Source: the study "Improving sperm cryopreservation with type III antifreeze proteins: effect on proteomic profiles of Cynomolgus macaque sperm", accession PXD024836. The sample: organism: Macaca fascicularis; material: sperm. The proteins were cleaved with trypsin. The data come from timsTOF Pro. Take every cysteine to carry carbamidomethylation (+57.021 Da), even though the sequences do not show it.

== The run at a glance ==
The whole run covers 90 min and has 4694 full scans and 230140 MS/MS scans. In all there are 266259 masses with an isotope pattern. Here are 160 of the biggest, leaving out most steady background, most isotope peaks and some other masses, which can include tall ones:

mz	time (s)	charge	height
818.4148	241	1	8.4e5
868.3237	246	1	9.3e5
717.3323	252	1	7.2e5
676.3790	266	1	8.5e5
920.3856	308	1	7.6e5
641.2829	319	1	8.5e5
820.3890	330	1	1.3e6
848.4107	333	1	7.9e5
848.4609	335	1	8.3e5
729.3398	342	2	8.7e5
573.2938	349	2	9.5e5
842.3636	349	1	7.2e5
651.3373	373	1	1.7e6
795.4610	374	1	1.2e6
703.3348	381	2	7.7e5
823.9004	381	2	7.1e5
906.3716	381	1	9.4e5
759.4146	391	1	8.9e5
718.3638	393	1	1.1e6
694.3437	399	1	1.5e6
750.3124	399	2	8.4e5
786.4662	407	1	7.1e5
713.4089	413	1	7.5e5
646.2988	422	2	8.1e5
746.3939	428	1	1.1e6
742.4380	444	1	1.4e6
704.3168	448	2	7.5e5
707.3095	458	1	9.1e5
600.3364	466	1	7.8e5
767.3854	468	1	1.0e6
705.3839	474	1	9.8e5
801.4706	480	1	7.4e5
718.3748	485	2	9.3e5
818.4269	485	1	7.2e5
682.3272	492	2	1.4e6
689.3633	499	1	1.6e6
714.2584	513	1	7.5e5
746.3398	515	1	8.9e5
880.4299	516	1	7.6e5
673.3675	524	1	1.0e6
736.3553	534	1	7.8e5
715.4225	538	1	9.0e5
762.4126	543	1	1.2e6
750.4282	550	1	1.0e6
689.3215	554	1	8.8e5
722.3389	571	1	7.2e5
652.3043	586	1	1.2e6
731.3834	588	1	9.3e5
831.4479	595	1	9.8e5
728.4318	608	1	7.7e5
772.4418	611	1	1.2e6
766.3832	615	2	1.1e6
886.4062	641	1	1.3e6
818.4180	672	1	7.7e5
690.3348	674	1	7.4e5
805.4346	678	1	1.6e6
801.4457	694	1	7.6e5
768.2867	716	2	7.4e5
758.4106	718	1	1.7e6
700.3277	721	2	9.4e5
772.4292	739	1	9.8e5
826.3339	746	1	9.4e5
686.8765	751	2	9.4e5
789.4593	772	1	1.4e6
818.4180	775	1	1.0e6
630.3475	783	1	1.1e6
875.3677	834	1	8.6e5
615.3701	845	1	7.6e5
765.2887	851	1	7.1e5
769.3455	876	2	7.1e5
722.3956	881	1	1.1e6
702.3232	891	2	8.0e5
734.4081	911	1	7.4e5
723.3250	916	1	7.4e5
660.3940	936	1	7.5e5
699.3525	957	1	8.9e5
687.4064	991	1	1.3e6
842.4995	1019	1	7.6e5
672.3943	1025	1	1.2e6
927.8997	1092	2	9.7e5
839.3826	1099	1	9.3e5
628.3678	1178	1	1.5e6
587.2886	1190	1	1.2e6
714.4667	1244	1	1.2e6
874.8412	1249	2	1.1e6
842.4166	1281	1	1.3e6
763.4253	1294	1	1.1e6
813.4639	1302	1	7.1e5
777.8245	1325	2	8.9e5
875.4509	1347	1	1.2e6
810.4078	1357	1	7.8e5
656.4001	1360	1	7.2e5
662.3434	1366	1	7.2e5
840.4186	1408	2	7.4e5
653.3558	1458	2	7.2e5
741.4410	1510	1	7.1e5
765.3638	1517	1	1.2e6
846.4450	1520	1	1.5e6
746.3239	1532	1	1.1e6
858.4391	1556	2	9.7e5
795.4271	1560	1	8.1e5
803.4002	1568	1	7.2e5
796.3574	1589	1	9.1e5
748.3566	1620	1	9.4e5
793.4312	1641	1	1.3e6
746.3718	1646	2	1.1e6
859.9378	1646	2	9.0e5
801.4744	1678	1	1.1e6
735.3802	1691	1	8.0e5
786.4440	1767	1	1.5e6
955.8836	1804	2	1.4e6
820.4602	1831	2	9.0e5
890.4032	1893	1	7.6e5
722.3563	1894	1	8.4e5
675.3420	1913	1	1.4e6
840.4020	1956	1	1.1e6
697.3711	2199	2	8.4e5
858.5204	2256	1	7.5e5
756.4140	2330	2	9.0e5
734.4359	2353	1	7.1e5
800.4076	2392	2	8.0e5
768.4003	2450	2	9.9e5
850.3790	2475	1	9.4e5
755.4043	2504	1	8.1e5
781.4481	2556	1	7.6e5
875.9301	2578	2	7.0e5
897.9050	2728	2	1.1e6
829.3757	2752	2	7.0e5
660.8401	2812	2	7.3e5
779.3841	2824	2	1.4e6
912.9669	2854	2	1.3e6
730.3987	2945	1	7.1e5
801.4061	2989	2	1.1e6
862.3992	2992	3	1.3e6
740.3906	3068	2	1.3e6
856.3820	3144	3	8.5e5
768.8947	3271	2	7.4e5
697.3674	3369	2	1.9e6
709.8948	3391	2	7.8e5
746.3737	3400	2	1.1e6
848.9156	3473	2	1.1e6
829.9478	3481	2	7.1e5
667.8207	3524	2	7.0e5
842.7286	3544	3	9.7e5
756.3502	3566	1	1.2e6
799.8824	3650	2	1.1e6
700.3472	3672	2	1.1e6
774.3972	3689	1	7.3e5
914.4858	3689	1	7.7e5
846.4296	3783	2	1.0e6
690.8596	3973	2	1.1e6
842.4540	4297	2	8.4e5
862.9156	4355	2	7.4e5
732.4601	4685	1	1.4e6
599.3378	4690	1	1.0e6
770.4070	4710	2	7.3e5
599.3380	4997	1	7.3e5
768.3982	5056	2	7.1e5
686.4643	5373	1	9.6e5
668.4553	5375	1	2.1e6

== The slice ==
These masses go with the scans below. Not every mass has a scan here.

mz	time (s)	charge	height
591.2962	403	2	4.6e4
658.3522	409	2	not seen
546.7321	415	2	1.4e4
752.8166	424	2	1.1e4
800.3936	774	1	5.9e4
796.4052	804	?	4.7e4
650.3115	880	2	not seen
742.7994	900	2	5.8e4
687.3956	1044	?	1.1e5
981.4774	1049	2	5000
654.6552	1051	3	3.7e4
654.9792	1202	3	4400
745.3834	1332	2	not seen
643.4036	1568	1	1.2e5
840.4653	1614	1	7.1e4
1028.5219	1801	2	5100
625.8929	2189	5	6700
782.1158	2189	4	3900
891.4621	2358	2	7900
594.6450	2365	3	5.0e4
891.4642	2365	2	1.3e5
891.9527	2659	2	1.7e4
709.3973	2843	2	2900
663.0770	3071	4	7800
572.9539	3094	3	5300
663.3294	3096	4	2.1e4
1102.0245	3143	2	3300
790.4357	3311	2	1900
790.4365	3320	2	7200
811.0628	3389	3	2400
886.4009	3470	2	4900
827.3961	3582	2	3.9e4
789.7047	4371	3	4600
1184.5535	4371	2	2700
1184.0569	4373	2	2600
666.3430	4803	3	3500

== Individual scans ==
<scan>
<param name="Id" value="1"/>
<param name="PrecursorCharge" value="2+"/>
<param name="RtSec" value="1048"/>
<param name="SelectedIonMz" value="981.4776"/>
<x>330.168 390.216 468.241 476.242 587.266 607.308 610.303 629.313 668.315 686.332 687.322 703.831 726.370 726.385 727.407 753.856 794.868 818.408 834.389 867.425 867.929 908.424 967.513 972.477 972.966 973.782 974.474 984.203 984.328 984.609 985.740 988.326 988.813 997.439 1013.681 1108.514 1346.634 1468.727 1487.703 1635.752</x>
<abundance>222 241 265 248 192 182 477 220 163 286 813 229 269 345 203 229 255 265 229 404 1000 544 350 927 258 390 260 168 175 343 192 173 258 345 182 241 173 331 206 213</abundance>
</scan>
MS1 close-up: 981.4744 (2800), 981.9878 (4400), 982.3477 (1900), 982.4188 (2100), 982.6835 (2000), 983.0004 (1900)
Fragment assignments: [(972.477, "precursor-H2O^2"), (687.322, "b13^2"), (908.424, "b17^2"), (610.303, "y10^2"), (867.425, "y16^2"), (967.513, "y8"), (726.385, "y6"), (1468.727, "b14-H2O"), (686.332, "b7"), (972.966, "precursor-NH3^2"), (476.242, "y4"), (1108.514, "b11"), (753.856, "y13^2"), (668.315, "b7-H2O")]
Call: LDVGATEGHDLQHISNQK
Confidence in the match: very strong, 99%
Alternatives: none in contention

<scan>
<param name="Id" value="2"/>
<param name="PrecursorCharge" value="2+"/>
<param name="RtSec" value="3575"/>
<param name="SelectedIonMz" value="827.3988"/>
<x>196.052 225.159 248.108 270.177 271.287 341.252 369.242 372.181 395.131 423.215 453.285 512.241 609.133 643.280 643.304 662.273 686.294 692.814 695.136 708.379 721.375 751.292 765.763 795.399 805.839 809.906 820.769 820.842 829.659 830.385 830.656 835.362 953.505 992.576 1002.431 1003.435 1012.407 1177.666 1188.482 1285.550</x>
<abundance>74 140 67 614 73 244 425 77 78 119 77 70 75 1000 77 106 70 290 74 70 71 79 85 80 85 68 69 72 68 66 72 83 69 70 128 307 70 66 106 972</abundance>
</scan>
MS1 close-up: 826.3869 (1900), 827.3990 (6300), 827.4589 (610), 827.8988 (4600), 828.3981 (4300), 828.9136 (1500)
Fragment assignments: [(643.280, "y10^2"), (1285.550, "y10"), (270.177, "b3"), (369.242, "b4"), (692.814, "y11^2"), (341.252, "a4"), (1002.431, "y8"), (423.215, "y3"), (1188.482, "y9")]
Call: AVVVPWGSCQFFEK
Confidence in the match: weak, 60%
Alternatives: none in contention

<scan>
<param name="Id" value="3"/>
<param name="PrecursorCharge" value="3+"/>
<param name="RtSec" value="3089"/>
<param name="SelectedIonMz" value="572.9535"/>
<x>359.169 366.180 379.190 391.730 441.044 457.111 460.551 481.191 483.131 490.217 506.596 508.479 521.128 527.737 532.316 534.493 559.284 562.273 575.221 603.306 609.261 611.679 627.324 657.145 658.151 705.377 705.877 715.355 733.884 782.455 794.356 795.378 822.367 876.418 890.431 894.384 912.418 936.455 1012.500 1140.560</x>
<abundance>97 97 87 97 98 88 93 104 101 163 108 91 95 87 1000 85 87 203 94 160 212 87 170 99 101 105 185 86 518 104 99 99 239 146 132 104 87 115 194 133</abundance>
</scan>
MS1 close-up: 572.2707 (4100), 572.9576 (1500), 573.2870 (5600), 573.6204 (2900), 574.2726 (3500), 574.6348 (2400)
Fragment assignments: [(532.316, "y4"), (733.884, "y13^2"), (562.273, "y9-NH3^2"), (1012.500, "y8"), (627.324, "y10^2"), (1140.560, "y9"), (705.377, "y12^2"), (782.455, "y6"), (391.730, "y6^2"), (559.284, "b6-H2O"), (527.737, "b10-H2O^2")]
Call: SYGGVIQDDHIPFLR
Confidence in the match: very strong, 99%
Alternatives: none in contention

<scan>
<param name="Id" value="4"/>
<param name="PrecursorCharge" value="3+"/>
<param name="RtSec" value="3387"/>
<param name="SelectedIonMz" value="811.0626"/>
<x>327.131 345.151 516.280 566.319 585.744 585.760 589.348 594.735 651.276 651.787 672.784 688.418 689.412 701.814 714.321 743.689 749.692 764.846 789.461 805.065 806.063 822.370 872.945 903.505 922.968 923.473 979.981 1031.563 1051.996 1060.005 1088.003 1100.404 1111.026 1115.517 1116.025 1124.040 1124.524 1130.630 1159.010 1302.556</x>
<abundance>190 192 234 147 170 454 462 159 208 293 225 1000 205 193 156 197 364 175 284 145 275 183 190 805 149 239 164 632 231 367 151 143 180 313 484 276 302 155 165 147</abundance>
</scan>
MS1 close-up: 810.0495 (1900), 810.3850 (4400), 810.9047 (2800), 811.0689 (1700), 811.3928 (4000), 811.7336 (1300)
Fragment assignments: [(688.418, "y6"), (903.505, "y8"), (1031.563, "y9"), (1116.025, "y19-NH3^2 isotope"), (589.348, "y5"), (585.760, "b10^2"), (1060.005, "y18^2"), (749.692, "y19^3"), (1115.517, "y19-NH3^2"), (789.461, "y7"), (1124.040, "y19^2"), (516.280, "y9^2"), (651.276, "b11^2"), (872.945, "y15^2"), (764.846, "b13^2"), (979.981, "y17^2"), (1130.630, "y10"), (805.065, "precursor-H2O^3")]
Call: AIQCDVRDPDMVQNTVSELIK
Confidence in the match: very strong, 99%
Alternatives: none in contention

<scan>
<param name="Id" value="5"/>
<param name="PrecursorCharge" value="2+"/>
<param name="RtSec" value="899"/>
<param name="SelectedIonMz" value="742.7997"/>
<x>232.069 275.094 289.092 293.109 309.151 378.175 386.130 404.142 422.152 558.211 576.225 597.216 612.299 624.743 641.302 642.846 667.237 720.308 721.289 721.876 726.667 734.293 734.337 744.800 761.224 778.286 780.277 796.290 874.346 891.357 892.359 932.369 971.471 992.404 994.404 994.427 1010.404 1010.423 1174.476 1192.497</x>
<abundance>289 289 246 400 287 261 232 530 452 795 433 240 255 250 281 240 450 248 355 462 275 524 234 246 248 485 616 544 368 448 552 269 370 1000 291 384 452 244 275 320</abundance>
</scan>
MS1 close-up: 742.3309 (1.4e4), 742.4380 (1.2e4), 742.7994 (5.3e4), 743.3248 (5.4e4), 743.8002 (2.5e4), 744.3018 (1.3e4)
Fragment assignments: no assignments
Call: not identified

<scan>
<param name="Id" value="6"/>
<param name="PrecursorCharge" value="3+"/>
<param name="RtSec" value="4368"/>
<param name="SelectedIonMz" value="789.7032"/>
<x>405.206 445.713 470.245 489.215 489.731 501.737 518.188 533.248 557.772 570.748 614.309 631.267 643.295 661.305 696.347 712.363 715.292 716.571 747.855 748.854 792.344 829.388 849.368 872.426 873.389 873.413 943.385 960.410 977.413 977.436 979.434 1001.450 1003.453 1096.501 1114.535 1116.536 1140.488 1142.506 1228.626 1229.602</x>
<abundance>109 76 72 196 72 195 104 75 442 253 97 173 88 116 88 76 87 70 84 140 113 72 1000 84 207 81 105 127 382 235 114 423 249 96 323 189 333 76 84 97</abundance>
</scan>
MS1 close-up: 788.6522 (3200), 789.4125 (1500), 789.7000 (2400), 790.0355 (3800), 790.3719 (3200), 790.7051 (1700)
Fragment assignments: [(849.368, "y7"), (1001.450, "b8"), (1140.488, "y9"), (1114.535, "b9"), (570.748, "y9^2"), (977.436, "y8"), (873.389, "b7"), (489.215, "y8^2"), (631.267, "b5"), (960.410, "y8-NH3"), (661.305, "y5"), (792.344, "y6"), (405.206, "LYQ internal"), (518.188, "EDLC internal"), (643.295, "y5-H2O"), (747.855, "y12^2"), (533.248, "y4")]
Call: LEDLCELQLLYQGMQEEQK
Confidence in the match: very strong, 99%
Alternatives: none in contention

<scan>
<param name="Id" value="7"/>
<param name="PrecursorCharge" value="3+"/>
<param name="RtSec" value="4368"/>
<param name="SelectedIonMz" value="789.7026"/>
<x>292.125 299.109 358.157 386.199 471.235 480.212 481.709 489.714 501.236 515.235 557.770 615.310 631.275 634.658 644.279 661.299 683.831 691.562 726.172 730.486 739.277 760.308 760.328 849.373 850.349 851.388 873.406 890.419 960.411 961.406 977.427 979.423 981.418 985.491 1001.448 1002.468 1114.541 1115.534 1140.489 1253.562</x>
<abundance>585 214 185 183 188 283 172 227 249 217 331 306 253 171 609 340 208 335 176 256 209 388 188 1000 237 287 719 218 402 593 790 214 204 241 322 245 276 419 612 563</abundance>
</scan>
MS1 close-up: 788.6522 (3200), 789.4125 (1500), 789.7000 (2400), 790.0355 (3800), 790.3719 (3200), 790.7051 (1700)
The same precursor as scan 6 and at about the same time. Shared peaks include scan 6's b5, b7, b8, b9, y5, y7, y8 and y9.
Fragment assignments: [(849.373, "y7"), (977.427, "y8"), (873.406, "b7"), (1140.489, "y9"), (644.279, "y5-NH3"), (292.125, "YQ internal"), (1253.562, "y10"), (960.411, "y8-NH3"), (661.299, "y5"), (1001.448, "b8"), (480.212, "y8-H2O^2"), (1114.541, "b9"), (631.275, "b5"), (515.235, "y4-H2O"), (683.831, "y11^2"), (471.235, "b4"), (760.328, "b6"), (358.157, "b3"), (386.199, "y3-H2O")]
Call: LEDLCELQLLYQGMQEEQK
Confidence in the match: very strong, 99%
Alternatives: none in contention

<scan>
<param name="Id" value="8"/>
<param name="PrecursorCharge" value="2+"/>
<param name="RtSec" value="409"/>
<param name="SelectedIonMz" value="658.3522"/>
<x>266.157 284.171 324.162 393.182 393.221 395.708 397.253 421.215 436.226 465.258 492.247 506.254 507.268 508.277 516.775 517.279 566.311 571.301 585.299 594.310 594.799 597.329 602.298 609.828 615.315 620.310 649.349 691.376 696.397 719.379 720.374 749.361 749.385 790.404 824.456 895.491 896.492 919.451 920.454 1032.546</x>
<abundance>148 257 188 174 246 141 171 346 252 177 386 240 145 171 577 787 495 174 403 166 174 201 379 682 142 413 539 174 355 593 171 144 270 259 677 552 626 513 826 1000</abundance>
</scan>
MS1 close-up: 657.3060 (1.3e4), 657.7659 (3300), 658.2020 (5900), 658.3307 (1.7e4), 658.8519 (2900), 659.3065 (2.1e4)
Fragment assignments: [(1032.546, "b10"), (609.828, "y11^2"), (824.456, "y7"), (896.492, "y8 isotope"), (719.379, "b7"), (516.775, "b10^2"), (895.491, "y8"), (649.349, "precursor-H2O^2"), (919.451, "b9"), (566.311, "y10^2"), (620.310, "b6"), (585.299, "b11^2"), (492.247, "b5"), (602.298, "b6-H2O"), (696.397, "y6"), (421.215, "b4"), (790.404, "b8"), (284.171, "y2"), (436.226, "VHAQ internal"), (393.221, "a4"), (597.329, "y5"), (324.162, "SVH internal"), (397.253, "y3"), (508.277, "y4-H2O"), (266.157, "y2-H2O"), (395.708, "b8^2")]
Call: PSVHAQVAELHK
Confidence in the match: very strong, 99%
Alternatives: none in contention

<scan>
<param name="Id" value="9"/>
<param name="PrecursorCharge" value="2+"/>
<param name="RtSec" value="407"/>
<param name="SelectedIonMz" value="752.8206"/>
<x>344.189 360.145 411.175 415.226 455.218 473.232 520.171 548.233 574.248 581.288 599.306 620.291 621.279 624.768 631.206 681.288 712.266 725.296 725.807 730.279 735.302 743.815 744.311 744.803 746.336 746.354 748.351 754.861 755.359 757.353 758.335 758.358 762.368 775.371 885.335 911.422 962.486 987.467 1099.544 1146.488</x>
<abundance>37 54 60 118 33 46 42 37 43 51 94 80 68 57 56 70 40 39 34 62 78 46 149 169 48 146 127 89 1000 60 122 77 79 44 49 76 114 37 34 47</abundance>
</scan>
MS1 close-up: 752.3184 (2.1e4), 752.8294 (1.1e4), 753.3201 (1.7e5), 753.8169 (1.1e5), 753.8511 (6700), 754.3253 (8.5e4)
Fragment assignments: [(744.311, "precursor-NH3^2"), (620.291, "y5"), (730.279, "b7-H2O"), (757.353, "y6"), (631.206, "b6-H2O"), (360.145, "b4"), (885.335, "b8"), (743.815, "precursor-H2O^2"), (473.232, "y4"), (520.171, "b5"), (344.189, "y3"), (455.218, "y4-H2O")]
Call: GSNTCEVHFENT(-18.01)K
Confidence in the match: very weak, 35%
Alternatives: GSNTCEVHFE(-18.01)NTK, very weak, 5%

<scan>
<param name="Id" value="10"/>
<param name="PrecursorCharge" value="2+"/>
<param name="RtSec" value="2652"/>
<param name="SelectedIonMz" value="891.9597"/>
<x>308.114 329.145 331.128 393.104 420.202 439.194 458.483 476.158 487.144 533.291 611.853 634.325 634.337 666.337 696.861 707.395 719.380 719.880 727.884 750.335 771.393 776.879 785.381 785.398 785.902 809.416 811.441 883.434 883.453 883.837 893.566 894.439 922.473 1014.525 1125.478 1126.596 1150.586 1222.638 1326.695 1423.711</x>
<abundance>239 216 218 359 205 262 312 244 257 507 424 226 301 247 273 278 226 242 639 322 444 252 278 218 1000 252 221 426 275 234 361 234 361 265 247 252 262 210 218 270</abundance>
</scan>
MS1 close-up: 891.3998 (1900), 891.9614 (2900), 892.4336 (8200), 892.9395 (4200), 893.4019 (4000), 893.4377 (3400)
Fragment assignments: [(727.884, "y13^2"), (533.291, "y5"), (771.393, "y7"), (634.337, "y6"), (883.453, "precursor-NH3^2"), (439.194, "b4-H2O"), (776.879, "y14-NH3^2"), (1126.596, "y10"), (719.880, "y13-NH3^2 isotope"), (719.380, "y13-NH3^2"), (785.398, "y14^2"), (1326.695, "y12"), (329.145, "b3"), (1222.638, "y11-NH3"), (420.202, "y4")]
Call: NVN(+0.98)QSLLELHTLASDK
Confidence in the match: moderate, 70%
Alternatives: none in contention

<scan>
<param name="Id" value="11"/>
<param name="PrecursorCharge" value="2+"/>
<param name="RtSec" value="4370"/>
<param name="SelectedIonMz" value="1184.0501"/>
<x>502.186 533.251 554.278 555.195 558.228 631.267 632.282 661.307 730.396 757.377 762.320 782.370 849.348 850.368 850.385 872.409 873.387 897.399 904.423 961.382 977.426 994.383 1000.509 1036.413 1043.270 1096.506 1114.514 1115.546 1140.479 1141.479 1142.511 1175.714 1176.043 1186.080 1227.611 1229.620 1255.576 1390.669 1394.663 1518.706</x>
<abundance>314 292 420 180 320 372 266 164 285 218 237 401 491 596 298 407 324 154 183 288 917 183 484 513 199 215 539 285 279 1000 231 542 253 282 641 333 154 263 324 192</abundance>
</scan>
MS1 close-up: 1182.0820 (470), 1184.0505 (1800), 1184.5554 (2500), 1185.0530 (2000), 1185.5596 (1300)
Same neutral mass as scan 7, in a different charge state and at about the same time. Recurring here: scan 7's b5, b7, y5, y8 and y9.
Fragment assignments: [(977.426, "y8"), (1227.611, "b10"), (1114.514, "b9"), (631.267, "b5"), (873.387, "b7"), (533.251, "y4"), (1140.479, "y9"), (1390.669, "b11"), (1096.506, "b9-H2O"), (1518.706, "b12"), (661.307, "y5")]
Call: LEDLCELQLLYQGMQEEQK
Confidence in the match: strong, 90%
Alternatives: none in contention

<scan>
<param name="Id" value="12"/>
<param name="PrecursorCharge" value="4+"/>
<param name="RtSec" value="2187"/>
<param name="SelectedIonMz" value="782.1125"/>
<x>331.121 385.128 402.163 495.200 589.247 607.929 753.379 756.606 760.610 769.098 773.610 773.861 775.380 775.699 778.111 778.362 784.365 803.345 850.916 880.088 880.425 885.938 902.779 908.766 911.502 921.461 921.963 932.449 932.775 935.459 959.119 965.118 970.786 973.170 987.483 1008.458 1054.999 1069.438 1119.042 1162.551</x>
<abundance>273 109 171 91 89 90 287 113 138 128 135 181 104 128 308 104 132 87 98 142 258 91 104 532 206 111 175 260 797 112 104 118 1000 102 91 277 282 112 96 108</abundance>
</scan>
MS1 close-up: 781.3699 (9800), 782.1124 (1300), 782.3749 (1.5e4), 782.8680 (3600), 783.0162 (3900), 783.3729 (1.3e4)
Fragment assignments: [(970.786, "y26^3"), (932.775, "y25^3 isotope"), (908.766, "y24^3"), (753.379, "y12^2"), (331.121, "b3"), (932.449, "y25^3"), (911.502, "y7"), (921.963, "y16^2 isotope"), (402.163, "b4"), (921.461, "y16^2"), (385.128, "b4-NH3"), (885.938, "y15^2"), (803.345, "b8")]
Call: SQDASSNLSQHEAAGHPHSWSLEMLLHR
Confidence in the match: strong, 90%
Alternatives: none in contention

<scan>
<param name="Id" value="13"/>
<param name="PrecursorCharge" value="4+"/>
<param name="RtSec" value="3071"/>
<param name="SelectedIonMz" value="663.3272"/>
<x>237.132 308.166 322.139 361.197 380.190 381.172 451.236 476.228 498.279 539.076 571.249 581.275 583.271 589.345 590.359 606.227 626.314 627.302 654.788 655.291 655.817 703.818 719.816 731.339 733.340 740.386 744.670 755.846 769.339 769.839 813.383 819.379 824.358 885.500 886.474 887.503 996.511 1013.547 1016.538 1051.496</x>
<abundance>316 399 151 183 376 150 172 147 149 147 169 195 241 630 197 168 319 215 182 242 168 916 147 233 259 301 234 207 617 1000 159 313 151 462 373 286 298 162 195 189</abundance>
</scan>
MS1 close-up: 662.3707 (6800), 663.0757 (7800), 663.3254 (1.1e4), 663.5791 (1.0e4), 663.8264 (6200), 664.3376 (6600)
Fragment assignments: [(769.839, "b13^2 isotope"), (703.818, "b12^2"), (589.345, "y5"), (769.339, "b13^2"), (308.166, "b3"), (886.474, "y8"), (237.132, "b2"), (996.511, "y9-H2O"), (1051.496, "y18^2"), (571.249, "PDMVQ internal"), (824.358, "b7")]
Call: VHAIQCDVRDPDMVQN(-17.03)TVSELIK
Confidence in the match: very weak, 35%
Alternatives: none in contention

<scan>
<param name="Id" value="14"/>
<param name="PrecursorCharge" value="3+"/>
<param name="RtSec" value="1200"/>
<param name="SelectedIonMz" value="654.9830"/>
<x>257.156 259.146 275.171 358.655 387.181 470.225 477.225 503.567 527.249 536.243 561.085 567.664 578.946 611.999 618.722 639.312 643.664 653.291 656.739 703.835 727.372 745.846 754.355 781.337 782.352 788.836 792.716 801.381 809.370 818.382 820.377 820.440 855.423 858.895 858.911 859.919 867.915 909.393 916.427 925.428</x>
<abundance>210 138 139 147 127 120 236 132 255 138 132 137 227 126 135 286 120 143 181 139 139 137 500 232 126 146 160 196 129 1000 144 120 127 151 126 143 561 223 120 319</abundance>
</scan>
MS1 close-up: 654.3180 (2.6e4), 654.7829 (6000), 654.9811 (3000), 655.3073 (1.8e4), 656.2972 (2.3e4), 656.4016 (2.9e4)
Relative to scan 1, the neutral mass is about 0.99 Da heavier. Moved by the same mass, divided by the ion's charge: that scan's y4 to 477.225, y6 to 727.372, y13^2 to 754.355, y16^2 to 867.915.
Fragment assignments: [(818.382, "y15^2"), (867.915, "y16^2"), (754.355, "y13^2"), (925.428, "y17^2"), (639.312, "y11^2"), (477.225, "y4"), (578.946, "y16^3"), (275.171, "y2"), (703.835, "y12^2"), (727.372, "y6"), (745.846, "y13-NH3^2"), (809.370, "y15-H2O^2"), (855.423, "y7"), (858.911, "y16-H2O^2"), (916.427, "y17-H2O^2")]
Call: LDVGATEGHDLQHISN(+0.98)QK
Confidence in the match: strong, 85%
Alternatives: LDVGATEGHDLQHISNQ(+0.98)K, very weak, 5%

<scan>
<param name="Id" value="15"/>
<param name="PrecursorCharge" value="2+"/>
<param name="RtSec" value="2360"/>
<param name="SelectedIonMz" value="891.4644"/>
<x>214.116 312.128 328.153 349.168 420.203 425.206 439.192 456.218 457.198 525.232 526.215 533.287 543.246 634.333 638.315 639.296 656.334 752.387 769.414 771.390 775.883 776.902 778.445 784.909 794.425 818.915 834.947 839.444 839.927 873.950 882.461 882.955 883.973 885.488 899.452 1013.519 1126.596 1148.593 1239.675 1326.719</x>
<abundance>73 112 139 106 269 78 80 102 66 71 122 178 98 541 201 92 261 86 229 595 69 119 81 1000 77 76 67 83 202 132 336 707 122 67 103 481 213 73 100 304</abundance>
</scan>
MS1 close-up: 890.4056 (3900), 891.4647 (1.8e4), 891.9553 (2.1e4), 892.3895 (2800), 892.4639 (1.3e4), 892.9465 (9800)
Fragment assignments: [(784.909, "y14^2"), (882.955, "precursor-NH3^2"), (771.390, "y7"), (634.333, "y6"), (1013.519, "y9"), (882.461, "precursor-H2O^2"), (1326.719, "y12"), (420.203, "y4"), (656.334, "b6"), (769.414, "b7"), (1126.596, "y10"), (638.315, "b6-H2O"), (533.287, "y5"), (526.215, "b5-NH3"), (349.168, "y3"), (456.218, "b4"), (1239.675, "y11"), (543.246, "b5"), (752.387, "b7-NH3"), (439.192, "b4-NH3"), (1148.593, "b10"), (214.116, "b2"), (525.232, "b5-H2O")]
Call: NVNQSLLELHTLASDK
Confidence in the match: very strong, 99%
Alternatives: none in contention

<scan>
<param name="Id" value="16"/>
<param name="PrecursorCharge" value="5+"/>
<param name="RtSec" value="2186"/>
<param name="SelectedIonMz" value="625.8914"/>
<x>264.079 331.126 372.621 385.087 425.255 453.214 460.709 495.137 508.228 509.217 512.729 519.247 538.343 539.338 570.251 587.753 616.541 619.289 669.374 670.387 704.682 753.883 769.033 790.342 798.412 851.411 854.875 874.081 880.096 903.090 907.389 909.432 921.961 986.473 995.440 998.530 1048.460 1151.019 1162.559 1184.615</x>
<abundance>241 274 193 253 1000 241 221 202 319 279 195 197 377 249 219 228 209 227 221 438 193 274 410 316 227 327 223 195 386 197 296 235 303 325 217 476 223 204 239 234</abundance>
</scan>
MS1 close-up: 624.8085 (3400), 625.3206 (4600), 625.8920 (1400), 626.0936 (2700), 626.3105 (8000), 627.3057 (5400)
Fragment assignments: [(425.255, "y3"), (998.530, "y8"), (538.343, "y4"), (508.228, "PHSW internal"), (331.126, "b3"), (1184.615, "y9"), (798.412, "y6"), (669.374, "y5")]
Call: SQDASSNLSQHEAAGHPHSWSLEMLLHR
Confidence in the match: weak, 60%
Alternatives: none in contention

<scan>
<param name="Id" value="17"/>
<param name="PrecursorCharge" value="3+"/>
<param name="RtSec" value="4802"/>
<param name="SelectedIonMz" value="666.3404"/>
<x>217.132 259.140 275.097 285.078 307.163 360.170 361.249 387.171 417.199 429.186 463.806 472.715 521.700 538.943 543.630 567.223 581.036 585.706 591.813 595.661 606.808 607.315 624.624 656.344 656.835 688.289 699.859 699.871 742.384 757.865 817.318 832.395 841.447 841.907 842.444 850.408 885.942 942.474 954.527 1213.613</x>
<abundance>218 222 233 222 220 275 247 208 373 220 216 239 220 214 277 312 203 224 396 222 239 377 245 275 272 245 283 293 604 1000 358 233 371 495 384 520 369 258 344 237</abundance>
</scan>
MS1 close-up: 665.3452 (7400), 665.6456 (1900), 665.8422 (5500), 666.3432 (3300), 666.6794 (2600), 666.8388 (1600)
Fragment assignments: [(742.384, "y6"), (850.408, "y14^2"), (841.907, "y14-NH3^2"), (842.444, "y7 isotope"), (841.447, "y7"), (885.942, "y15^2"), (954.527, "y8"), (699.859, "y12^2"), (656.344, "y11^2"), (942.474, "y16^2"), (606.808, "y10^2"), (259.140, "y2-NH3")]
Call: LLAWDSVEEIVHDTITR
Confidence in the match: very strong, 99%
Alternatives: none in contention

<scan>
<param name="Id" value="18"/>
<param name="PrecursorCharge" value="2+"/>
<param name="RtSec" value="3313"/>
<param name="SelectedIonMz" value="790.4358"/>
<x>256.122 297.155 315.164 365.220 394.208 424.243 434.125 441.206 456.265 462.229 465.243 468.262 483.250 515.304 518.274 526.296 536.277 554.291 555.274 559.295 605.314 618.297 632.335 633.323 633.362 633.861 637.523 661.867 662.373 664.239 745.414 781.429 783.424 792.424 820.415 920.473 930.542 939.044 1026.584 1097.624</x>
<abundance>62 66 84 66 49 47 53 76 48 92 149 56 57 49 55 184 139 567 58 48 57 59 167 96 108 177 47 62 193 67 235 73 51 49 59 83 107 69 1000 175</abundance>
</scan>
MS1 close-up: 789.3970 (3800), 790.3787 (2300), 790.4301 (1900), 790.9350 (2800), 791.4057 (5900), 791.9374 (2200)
Fragment assignments: [(1026.584, "y10"), (554.291, "b7"), (745.414, "y7"), (526.296, "a7"), (1097.624, "y11"), (632.335, "y6"), (465.243, "b6-H2O"), (536.277, "b7-H2O"), (633.362, "y13^2"), (930.542, "b11-H2O"), (633.323, "b8-H2O"), (462.229, "y4"), (315.164, "b4"), (781.429, "precursor-H2O^2"), (297.155, "b4-H2O"), (661.867, "y14^2"), (483.250, "b6"), (394.208, "b5-H2O"), (456.265, "y9-H2O^2")]
Call: SGLGPAAPALLGLSAER
Confidence in the match: strong, 90%
Alternatives: none in contention

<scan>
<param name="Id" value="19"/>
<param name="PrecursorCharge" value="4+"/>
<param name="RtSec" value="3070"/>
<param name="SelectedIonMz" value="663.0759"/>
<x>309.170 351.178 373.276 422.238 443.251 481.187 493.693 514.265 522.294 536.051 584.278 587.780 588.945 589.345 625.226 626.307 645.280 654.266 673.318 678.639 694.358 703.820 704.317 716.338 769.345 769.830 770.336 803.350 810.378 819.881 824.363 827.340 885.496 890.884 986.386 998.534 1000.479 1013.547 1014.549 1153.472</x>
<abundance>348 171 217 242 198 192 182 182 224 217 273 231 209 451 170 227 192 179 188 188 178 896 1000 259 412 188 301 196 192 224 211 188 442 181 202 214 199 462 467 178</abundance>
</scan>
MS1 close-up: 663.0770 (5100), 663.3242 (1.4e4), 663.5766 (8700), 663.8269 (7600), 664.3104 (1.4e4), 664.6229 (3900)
Fragment assignments: [(704.317, "b12^2 isotope"), (703.820, "b12^2"), (1014.549, "y9 isotope"), (1013.547, "y9"), (589.345, "y5"), (885.496, "y8"), (769.345, "b13^2"), (373.276, "y3"), (824.363, "b7"), (443.251, "y8^2")]
Call: VHAIQCDVRDPDMVQNT(-18.01)VSELIK
Confidence in the match: very weak, 35%
Alternatives: none in contention

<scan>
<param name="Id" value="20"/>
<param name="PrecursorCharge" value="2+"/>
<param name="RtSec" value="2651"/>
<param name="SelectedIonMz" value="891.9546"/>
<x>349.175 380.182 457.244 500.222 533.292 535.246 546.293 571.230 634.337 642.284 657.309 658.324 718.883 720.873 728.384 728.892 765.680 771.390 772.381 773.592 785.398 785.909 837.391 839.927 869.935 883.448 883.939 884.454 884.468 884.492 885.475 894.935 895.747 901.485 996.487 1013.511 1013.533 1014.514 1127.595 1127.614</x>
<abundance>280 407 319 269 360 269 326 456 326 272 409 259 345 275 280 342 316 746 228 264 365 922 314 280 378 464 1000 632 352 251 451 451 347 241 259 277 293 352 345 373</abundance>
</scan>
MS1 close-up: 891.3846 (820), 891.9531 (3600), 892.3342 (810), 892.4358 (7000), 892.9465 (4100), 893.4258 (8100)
Fragment assignments: no assignments
Call: unknown

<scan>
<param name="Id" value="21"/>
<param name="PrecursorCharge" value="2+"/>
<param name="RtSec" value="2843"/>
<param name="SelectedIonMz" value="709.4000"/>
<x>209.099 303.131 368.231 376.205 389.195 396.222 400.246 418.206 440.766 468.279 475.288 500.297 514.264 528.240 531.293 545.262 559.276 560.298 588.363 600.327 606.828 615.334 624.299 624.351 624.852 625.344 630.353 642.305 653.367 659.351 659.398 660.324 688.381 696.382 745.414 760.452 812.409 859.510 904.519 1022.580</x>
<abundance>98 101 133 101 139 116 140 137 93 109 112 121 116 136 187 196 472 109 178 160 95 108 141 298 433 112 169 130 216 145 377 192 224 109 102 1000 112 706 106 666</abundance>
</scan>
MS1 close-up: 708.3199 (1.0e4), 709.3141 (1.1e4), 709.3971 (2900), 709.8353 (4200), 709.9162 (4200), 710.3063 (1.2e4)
Fragment assignments: [(760.452, "y7"), (859.510, "y8"), (1022.580, "y9"), (559.276, "b5"), (624.852, "y11^2 isotope"), (659.398, "y6"), (624.351, "y11^2"), (588.363, "y5"), (396.222, "b4"), (475.288, "y4"), (812.409, "b8-H2O"), (615.334, "y11-H2O^2")]
Call: LGPQYVTAITNLK
Confidence in the match: very strong, 99%
Alternatives: none in contention

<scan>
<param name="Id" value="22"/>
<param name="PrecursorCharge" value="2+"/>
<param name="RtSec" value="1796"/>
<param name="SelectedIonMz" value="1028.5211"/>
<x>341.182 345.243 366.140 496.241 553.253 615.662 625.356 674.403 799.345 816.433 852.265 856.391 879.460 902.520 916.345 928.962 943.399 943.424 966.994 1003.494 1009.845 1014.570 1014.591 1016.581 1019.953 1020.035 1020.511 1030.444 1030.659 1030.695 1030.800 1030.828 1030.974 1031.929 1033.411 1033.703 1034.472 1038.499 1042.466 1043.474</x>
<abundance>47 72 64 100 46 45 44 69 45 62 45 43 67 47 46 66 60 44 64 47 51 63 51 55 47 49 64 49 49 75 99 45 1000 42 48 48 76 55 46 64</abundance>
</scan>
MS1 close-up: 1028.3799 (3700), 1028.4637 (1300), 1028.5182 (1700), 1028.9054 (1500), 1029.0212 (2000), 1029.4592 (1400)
Fragment assignments: [(496.241, "b5"), (345.243, "y3"), (674.403, "y6"), (943.399, "b10"), (1014.591, "y10"), (341.182, "b4-H2O"), (1042.466, "b11"), (799.345, "b8"), (856.391, "b18^2")]
Call: TVASHTSDSGVPSGVTEVVVK
Confidence in the match: strong, 85%
Alternatives: none in contention

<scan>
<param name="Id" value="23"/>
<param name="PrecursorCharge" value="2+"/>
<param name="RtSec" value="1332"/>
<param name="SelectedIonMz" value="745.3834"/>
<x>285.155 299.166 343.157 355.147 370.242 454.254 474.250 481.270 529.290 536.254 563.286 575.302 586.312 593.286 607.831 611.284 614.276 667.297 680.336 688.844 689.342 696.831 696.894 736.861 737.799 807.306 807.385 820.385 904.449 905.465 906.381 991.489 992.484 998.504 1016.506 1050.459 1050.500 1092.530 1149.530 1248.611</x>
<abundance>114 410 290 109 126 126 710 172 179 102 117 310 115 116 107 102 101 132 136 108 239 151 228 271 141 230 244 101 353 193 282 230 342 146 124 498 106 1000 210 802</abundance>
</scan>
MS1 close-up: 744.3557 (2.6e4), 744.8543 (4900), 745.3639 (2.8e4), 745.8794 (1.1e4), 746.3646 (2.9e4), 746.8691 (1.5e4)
Fragment assignments: [(1092.530, "y10"), (1248.611, "y12"), (474.250, "y4"), (299.166, "b3"), (904.449, "y8"), (575.302, "y5"), (736.861, "precursor-NH3^2"), (991.489, "y9"), (481.270, "b5-H2O"), (998.504, "b10-H2O"), (680.336, "y13-NH3^2"), (1016.506, "b10"), (586.312, "b6"), (688.844, "y13^2")]
Call: LQGVTSSELTPETK
Confidence in the match: very strong, 99%
Alternatives: none in contention

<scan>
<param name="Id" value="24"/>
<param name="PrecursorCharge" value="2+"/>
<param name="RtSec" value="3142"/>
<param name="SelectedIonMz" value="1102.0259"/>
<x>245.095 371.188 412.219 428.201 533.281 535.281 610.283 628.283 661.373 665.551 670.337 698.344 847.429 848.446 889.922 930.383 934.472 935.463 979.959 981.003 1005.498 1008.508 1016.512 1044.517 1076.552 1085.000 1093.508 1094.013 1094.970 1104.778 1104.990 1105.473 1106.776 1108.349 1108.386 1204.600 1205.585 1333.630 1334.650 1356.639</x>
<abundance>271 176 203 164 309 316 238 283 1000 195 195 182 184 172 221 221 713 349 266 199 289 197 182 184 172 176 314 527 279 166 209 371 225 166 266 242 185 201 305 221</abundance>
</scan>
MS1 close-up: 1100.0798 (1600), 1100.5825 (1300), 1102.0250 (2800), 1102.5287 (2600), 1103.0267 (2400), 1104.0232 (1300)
Fragment assignments: [(661.373, "y5"), (934.472, "y8"), (1094.013, "precursor-NH3^2 isotope"), (1093.508, "precursor-NH3^2"), (533.281, "y4"), (1005.498, "y9"), (628.283, "b7"), (1204.600, "y11"), (610.283, "b7-H2O"), (1356.639, "b14"), (412.219, "ADKP internal"), (1333.630, "y12"), (847.429, "y7"), (1044.517, "y20^2"), (1076.552, "y10")]
Call: DGAALAELEEQAASADKPNFR
Confidence in the match: very strong, 99%
Alternatives: none in contention

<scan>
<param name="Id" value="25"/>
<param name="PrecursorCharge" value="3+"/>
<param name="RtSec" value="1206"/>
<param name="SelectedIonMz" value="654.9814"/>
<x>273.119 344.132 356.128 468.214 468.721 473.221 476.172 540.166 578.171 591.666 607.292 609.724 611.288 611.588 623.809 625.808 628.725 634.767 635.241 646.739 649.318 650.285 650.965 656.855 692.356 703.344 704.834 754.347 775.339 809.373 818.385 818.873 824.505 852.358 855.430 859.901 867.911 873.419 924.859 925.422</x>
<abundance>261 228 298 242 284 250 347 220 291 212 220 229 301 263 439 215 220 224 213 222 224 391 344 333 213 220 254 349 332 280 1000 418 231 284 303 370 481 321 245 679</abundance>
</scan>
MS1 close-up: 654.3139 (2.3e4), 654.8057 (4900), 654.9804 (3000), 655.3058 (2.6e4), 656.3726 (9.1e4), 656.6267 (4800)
Fragment assignments: [(818.385, "y15^2"), (925.422, "y17^2"), (867.911, "y16^2"), (754.347, "y13^2"), (855.430, "y7"), (809.373, "y15-H2O^2")]
Call: LDVGATEGHDLQHISN(+0.98)QK
Confidence in the match: very weak, 30%
Alternatives: LDVGATEGHDLQ(+0.98)HISNQK, very weak, 25%; LDVGATEGHDLQHISNQ(+0.98)K, very weak, 25%

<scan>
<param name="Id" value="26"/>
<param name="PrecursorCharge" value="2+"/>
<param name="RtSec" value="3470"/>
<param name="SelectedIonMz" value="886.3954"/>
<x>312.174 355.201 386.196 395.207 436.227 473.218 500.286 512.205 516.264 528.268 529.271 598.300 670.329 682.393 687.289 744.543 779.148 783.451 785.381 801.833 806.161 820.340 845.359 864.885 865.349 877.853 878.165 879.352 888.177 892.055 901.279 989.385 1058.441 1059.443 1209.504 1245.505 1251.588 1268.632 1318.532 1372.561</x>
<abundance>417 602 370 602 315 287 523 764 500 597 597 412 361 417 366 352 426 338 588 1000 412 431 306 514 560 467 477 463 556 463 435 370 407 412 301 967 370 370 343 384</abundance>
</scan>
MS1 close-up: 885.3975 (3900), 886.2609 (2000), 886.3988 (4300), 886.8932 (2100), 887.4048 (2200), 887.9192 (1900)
Fragment assignments: [(528.268, "b7"), (785.381, "b9"), (1059.443, "y8 isotope"), (1058.441, "y8"), (1372.561, "y11"), (1318.532, "b13-H2O"), (436.227, "y3")]
Call: GLASAGAWACFDEFNR
Confidence in the match: strong, 90%
Alternatives: none in contention

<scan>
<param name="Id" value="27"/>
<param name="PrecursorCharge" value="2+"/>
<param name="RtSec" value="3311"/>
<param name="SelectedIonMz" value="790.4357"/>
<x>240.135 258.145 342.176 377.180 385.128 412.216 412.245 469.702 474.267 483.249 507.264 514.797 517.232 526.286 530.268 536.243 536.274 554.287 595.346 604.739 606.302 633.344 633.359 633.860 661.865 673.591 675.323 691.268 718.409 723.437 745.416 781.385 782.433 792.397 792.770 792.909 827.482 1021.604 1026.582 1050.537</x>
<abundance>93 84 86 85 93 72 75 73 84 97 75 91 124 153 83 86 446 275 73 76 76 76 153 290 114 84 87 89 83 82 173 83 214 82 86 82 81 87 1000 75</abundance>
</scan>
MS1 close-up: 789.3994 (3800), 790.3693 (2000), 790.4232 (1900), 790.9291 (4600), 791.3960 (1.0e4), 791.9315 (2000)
Same precursor as scan 18 and at about the same time. Recurring here: that scan's b6, b7, y7, y10, y13^2 and y14^2.
Fragment assignments: [(1026.582, "y10"), (536.274, "b7-H2O"), (554.287, "b7"), (745.416, "y7"), (633.359, "y13^2"), (661.865, "y14^2"), (483.249, "b6"), (240.135, "b3-H2O"), (258.145, "b3"), (718.409, "y15^2"), (412.216, "b5")]
Call: SGLGPAAPALLGLSAER
Confidence in the match: strong, 90%
Alternatives: none in contention

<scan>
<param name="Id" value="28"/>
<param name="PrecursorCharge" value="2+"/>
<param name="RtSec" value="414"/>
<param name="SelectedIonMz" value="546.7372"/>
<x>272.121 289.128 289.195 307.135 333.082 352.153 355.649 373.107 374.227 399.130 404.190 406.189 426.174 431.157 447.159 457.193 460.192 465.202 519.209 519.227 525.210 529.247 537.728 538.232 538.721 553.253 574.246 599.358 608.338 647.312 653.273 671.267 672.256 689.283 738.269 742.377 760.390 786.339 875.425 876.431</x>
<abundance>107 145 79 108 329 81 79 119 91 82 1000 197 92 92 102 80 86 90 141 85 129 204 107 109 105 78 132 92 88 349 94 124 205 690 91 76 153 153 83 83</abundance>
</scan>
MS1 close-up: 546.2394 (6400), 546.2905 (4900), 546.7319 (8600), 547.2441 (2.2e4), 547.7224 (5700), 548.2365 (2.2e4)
Fragment assignments: [(404.190, "y3"), (689.283, "b6"), (647.312, "y5"), (333.082, "b3"), (672.256, "b6-NH3"), (786.339, "b7"), (760.390, "y6"), (289.128, "y2-H2O"), (671.267, "b6-H2O"), (538.232, "precursor-NH3^2"), (307.135, "y2"), (537.728, "precursor-H2O^2"), (519.227, "y4"), (876.431, "y7 isotope"), (875.425, "y7"), (742.377, "y6-H2O")]
Call: CGDLKDPCK
Confidence in the match: very strong, 99%
Alternatives: none in contention

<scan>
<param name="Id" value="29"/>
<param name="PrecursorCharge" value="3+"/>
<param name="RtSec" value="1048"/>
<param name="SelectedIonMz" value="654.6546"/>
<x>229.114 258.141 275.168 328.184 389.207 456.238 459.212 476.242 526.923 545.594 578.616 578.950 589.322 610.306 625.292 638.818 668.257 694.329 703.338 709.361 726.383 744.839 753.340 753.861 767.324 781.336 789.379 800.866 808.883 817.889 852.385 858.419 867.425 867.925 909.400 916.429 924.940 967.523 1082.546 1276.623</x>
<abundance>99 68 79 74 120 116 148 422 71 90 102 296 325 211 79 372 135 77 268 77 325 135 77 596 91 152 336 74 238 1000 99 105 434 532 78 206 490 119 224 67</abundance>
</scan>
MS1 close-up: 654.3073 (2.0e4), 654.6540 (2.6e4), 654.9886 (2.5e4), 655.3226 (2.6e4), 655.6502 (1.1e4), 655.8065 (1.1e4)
The same neutral mass as scan 1, at another charge and at about the same time. Recurring here: scan 1's y4, y6, y8, y10^2, y13^2 and y16^2.
Fragment assignments: [(817.889, "y15^2"), (753.861, "y13^2"), (867.925, "y16^2 isotope"), (924.940, "y17^2"), (867.425, "y16^2"), (476.242, "y4"), (638.818, "y11^2"), (789.379, "y14^2"), (589.322, "y5"), (726.383, "y6"), (703.338, "y12^2"), (808.883, "y15-H2O^2"), (1082.546, "y9"), (610.306, "y10^2"), (916.429, "y17-NH3^2"), (459.212, "y4-NH3"), (389.207, "y3"), (967.523, "y8"), (456.238, "b5"), (858.419, "y16-H2O^2"), (578.616, "y16^3"), (229.114, "b2"), (545.594, "y15^3"), (275.168, "y2"), (694.329, "y12-H2O^2"), (709.361, "y6-NH3"), (328.184, "b3"), (258.141, "y2-NH3"), (1276.623, "y11")]
Call: LDVGATEGHDLQHISNQK
Confidence in the match: very strong, 99%
Alternatives: none in contention

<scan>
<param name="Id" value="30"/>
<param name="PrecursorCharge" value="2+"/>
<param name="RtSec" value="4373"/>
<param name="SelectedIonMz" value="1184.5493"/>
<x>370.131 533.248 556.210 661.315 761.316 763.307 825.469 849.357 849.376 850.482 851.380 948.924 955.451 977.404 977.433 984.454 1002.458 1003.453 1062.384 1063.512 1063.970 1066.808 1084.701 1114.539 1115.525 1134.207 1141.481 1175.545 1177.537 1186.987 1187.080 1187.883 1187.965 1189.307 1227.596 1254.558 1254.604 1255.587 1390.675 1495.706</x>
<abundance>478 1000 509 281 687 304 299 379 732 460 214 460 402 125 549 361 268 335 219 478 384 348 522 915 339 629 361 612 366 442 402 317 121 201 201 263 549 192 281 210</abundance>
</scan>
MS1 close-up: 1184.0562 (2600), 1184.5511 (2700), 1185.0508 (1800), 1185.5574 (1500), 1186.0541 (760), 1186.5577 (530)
Compared with scan 6, the neutral mass is about 1.00 Da heavier. Shared peaks include scan 6's b9, y4, y5 and y7. Shifted by that mass: scan 6's y9 to 1141.481.
Fragment assignments: [(533.248, "y4"), (1114.539, "b9"), (849.376, "y7"), (1175.545, "precursor-H2O^2"), (1141.481, "y9"), (661.315, "y5"), (1390.675, "b11"), (1254.558, "y10"), (1495.706, "y12")]
Call: LEDLCELQLLYQ(+0.98)GMQEEQK
Confidence in the match: weak, 50%
Alternatives: none in contention

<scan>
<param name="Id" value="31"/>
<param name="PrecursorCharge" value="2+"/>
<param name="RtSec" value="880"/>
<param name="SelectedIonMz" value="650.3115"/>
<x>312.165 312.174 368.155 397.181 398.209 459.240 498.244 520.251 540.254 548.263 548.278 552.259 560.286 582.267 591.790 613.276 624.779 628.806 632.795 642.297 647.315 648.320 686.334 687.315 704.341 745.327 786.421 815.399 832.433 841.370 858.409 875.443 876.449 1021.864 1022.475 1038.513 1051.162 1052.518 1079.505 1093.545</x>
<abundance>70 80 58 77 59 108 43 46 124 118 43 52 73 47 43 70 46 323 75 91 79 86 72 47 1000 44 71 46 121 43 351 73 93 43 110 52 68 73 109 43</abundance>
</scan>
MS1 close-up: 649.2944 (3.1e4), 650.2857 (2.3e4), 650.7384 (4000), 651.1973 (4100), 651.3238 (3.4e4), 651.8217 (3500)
Fragment assignments: [(704.341, "y6"), (832.433, "y7"), (459.240, "y3"), (312.174, "y2"), (647.315, "y5"), (560.286, "y4"), (1052.518, "y9"), (686.334, "y6-H2O"), (368.155, "FGY internal"), (687.315, "y6-NH3"), (815.399, "y7-NH3"), (591.790, "y10-NH3^2"), (498.244, "y8^2"), (841.370, "b8")]
Call: (+43.01)-GFGYKGSTFHR
Confidence in the match: moderate, 75%
Alternatives: GFGYK(+43.01)GSTFHR, very weak, 5%

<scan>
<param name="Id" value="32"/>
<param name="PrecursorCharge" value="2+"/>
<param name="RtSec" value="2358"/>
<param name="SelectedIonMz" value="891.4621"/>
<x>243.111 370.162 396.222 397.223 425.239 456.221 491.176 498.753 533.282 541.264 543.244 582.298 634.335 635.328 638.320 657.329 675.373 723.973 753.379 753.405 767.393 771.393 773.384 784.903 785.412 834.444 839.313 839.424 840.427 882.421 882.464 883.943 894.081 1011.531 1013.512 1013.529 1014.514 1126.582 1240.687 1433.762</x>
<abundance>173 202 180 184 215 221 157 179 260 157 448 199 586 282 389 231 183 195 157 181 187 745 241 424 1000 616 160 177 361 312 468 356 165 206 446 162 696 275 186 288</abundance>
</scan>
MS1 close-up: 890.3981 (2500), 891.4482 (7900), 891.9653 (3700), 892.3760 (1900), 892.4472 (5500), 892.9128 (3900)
The same precursor as scan 15 and at about the same time. Recurring here: that scan's b4, b5, y5, y6, y7, y9, y10 and y14^2.
Fragment assignments: [(771.393, "y7"), (834.444, "y15^2"), (634.335, "y6"), (882.464, "precursor-H2O^2"), (543.244, "b5"), (784.903, "y14^2"), (638.320, "b6-H2O"), (1433.762, "b13"), (1126.582, "y10"), (533.282, "y5"), (456.221, "b4"), (1011.531, "b9"), (498.753, "y9-NH3^2"), (1013.529, "y9"), (753.379, "y7-H2O")]
Call: NVNQSLLELHTLASDK
Confidence in the match: very strong, 99%
Alternatives: none in contention

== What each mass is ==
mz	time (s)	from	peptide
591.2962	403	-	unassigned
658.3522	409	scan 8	PSVHAQVAELHK
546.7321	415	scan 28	CGDLKDPCK
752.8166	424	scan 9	GSNTCEVHFENT(-18.01)K (only a guess)
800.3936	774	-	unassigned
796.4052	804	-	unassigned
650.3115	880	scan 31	(+43.01)-GFGYKGSTFHR (uncertain)
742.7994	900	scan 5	unassigned
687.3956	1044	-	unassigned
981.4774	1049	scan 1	LDVGATEGHDLQHISNQK
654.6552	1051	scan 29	LDVGATEGHDLQHISNQK
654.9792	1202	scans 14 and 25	LDVGATEGHDLQHISN(+0.98)QK (site uncertain)
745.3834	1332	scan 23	LQGVTSSELTPETK
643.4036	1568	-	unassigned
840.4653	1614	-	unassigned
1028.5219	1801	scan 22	TVASHTSDSGVPSGVTEVVVK
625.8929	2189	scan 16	SQDASSNLSQHEAAGHPHSWSLEMLLHR (uncertain)
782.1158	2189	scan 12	SQDASSNLSQHEAAGHPHSWSLEMLLHR
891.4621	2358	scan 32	NVNQSLLELHTLASDK
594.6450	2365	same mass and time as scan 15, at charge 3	NVNQSLLELHTLASDK
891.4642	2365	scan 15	NVNQSLLELHTLASDK
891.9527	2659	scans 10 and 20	NVN(+0.98)QSLLELHTLASDK (uncertain)
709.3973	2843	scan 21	LGPQYVTAITNLK
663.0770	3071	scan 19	VHAIQCDVRDPDMVQNT(-18.01)VSELIK (only a guess)
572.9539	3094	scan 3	SYGGVIQDDHIPFLR
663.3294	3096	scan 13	VHAIQCDVRDPDMVQN(-17.03)TVSELIK (only a guess)
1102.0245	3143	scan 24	DGAALAELEEQAASADKPNFR
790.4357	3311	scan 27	SGLGPAAPALLGLSAER
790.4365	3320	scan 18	SGLGPAAPALLGLSAER
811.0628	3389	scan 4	AIQCDVRDPDMVQNTVSELIK
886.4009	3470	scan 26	GLASAGAWACFDEFNR
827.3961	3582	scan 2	AVVVPWGSCQFFEK (uncertain)
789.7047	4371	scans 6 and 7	LEDLCELQLLYQGMQEEQK
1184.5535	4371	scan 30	LEDLCELQLLYQ(+0.98)GMQEEQK (uncertain)
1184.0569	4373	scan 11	LEDLCELQLLYQGMQEEQK
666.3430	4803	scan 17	LLAWDSVEEIVHDTITR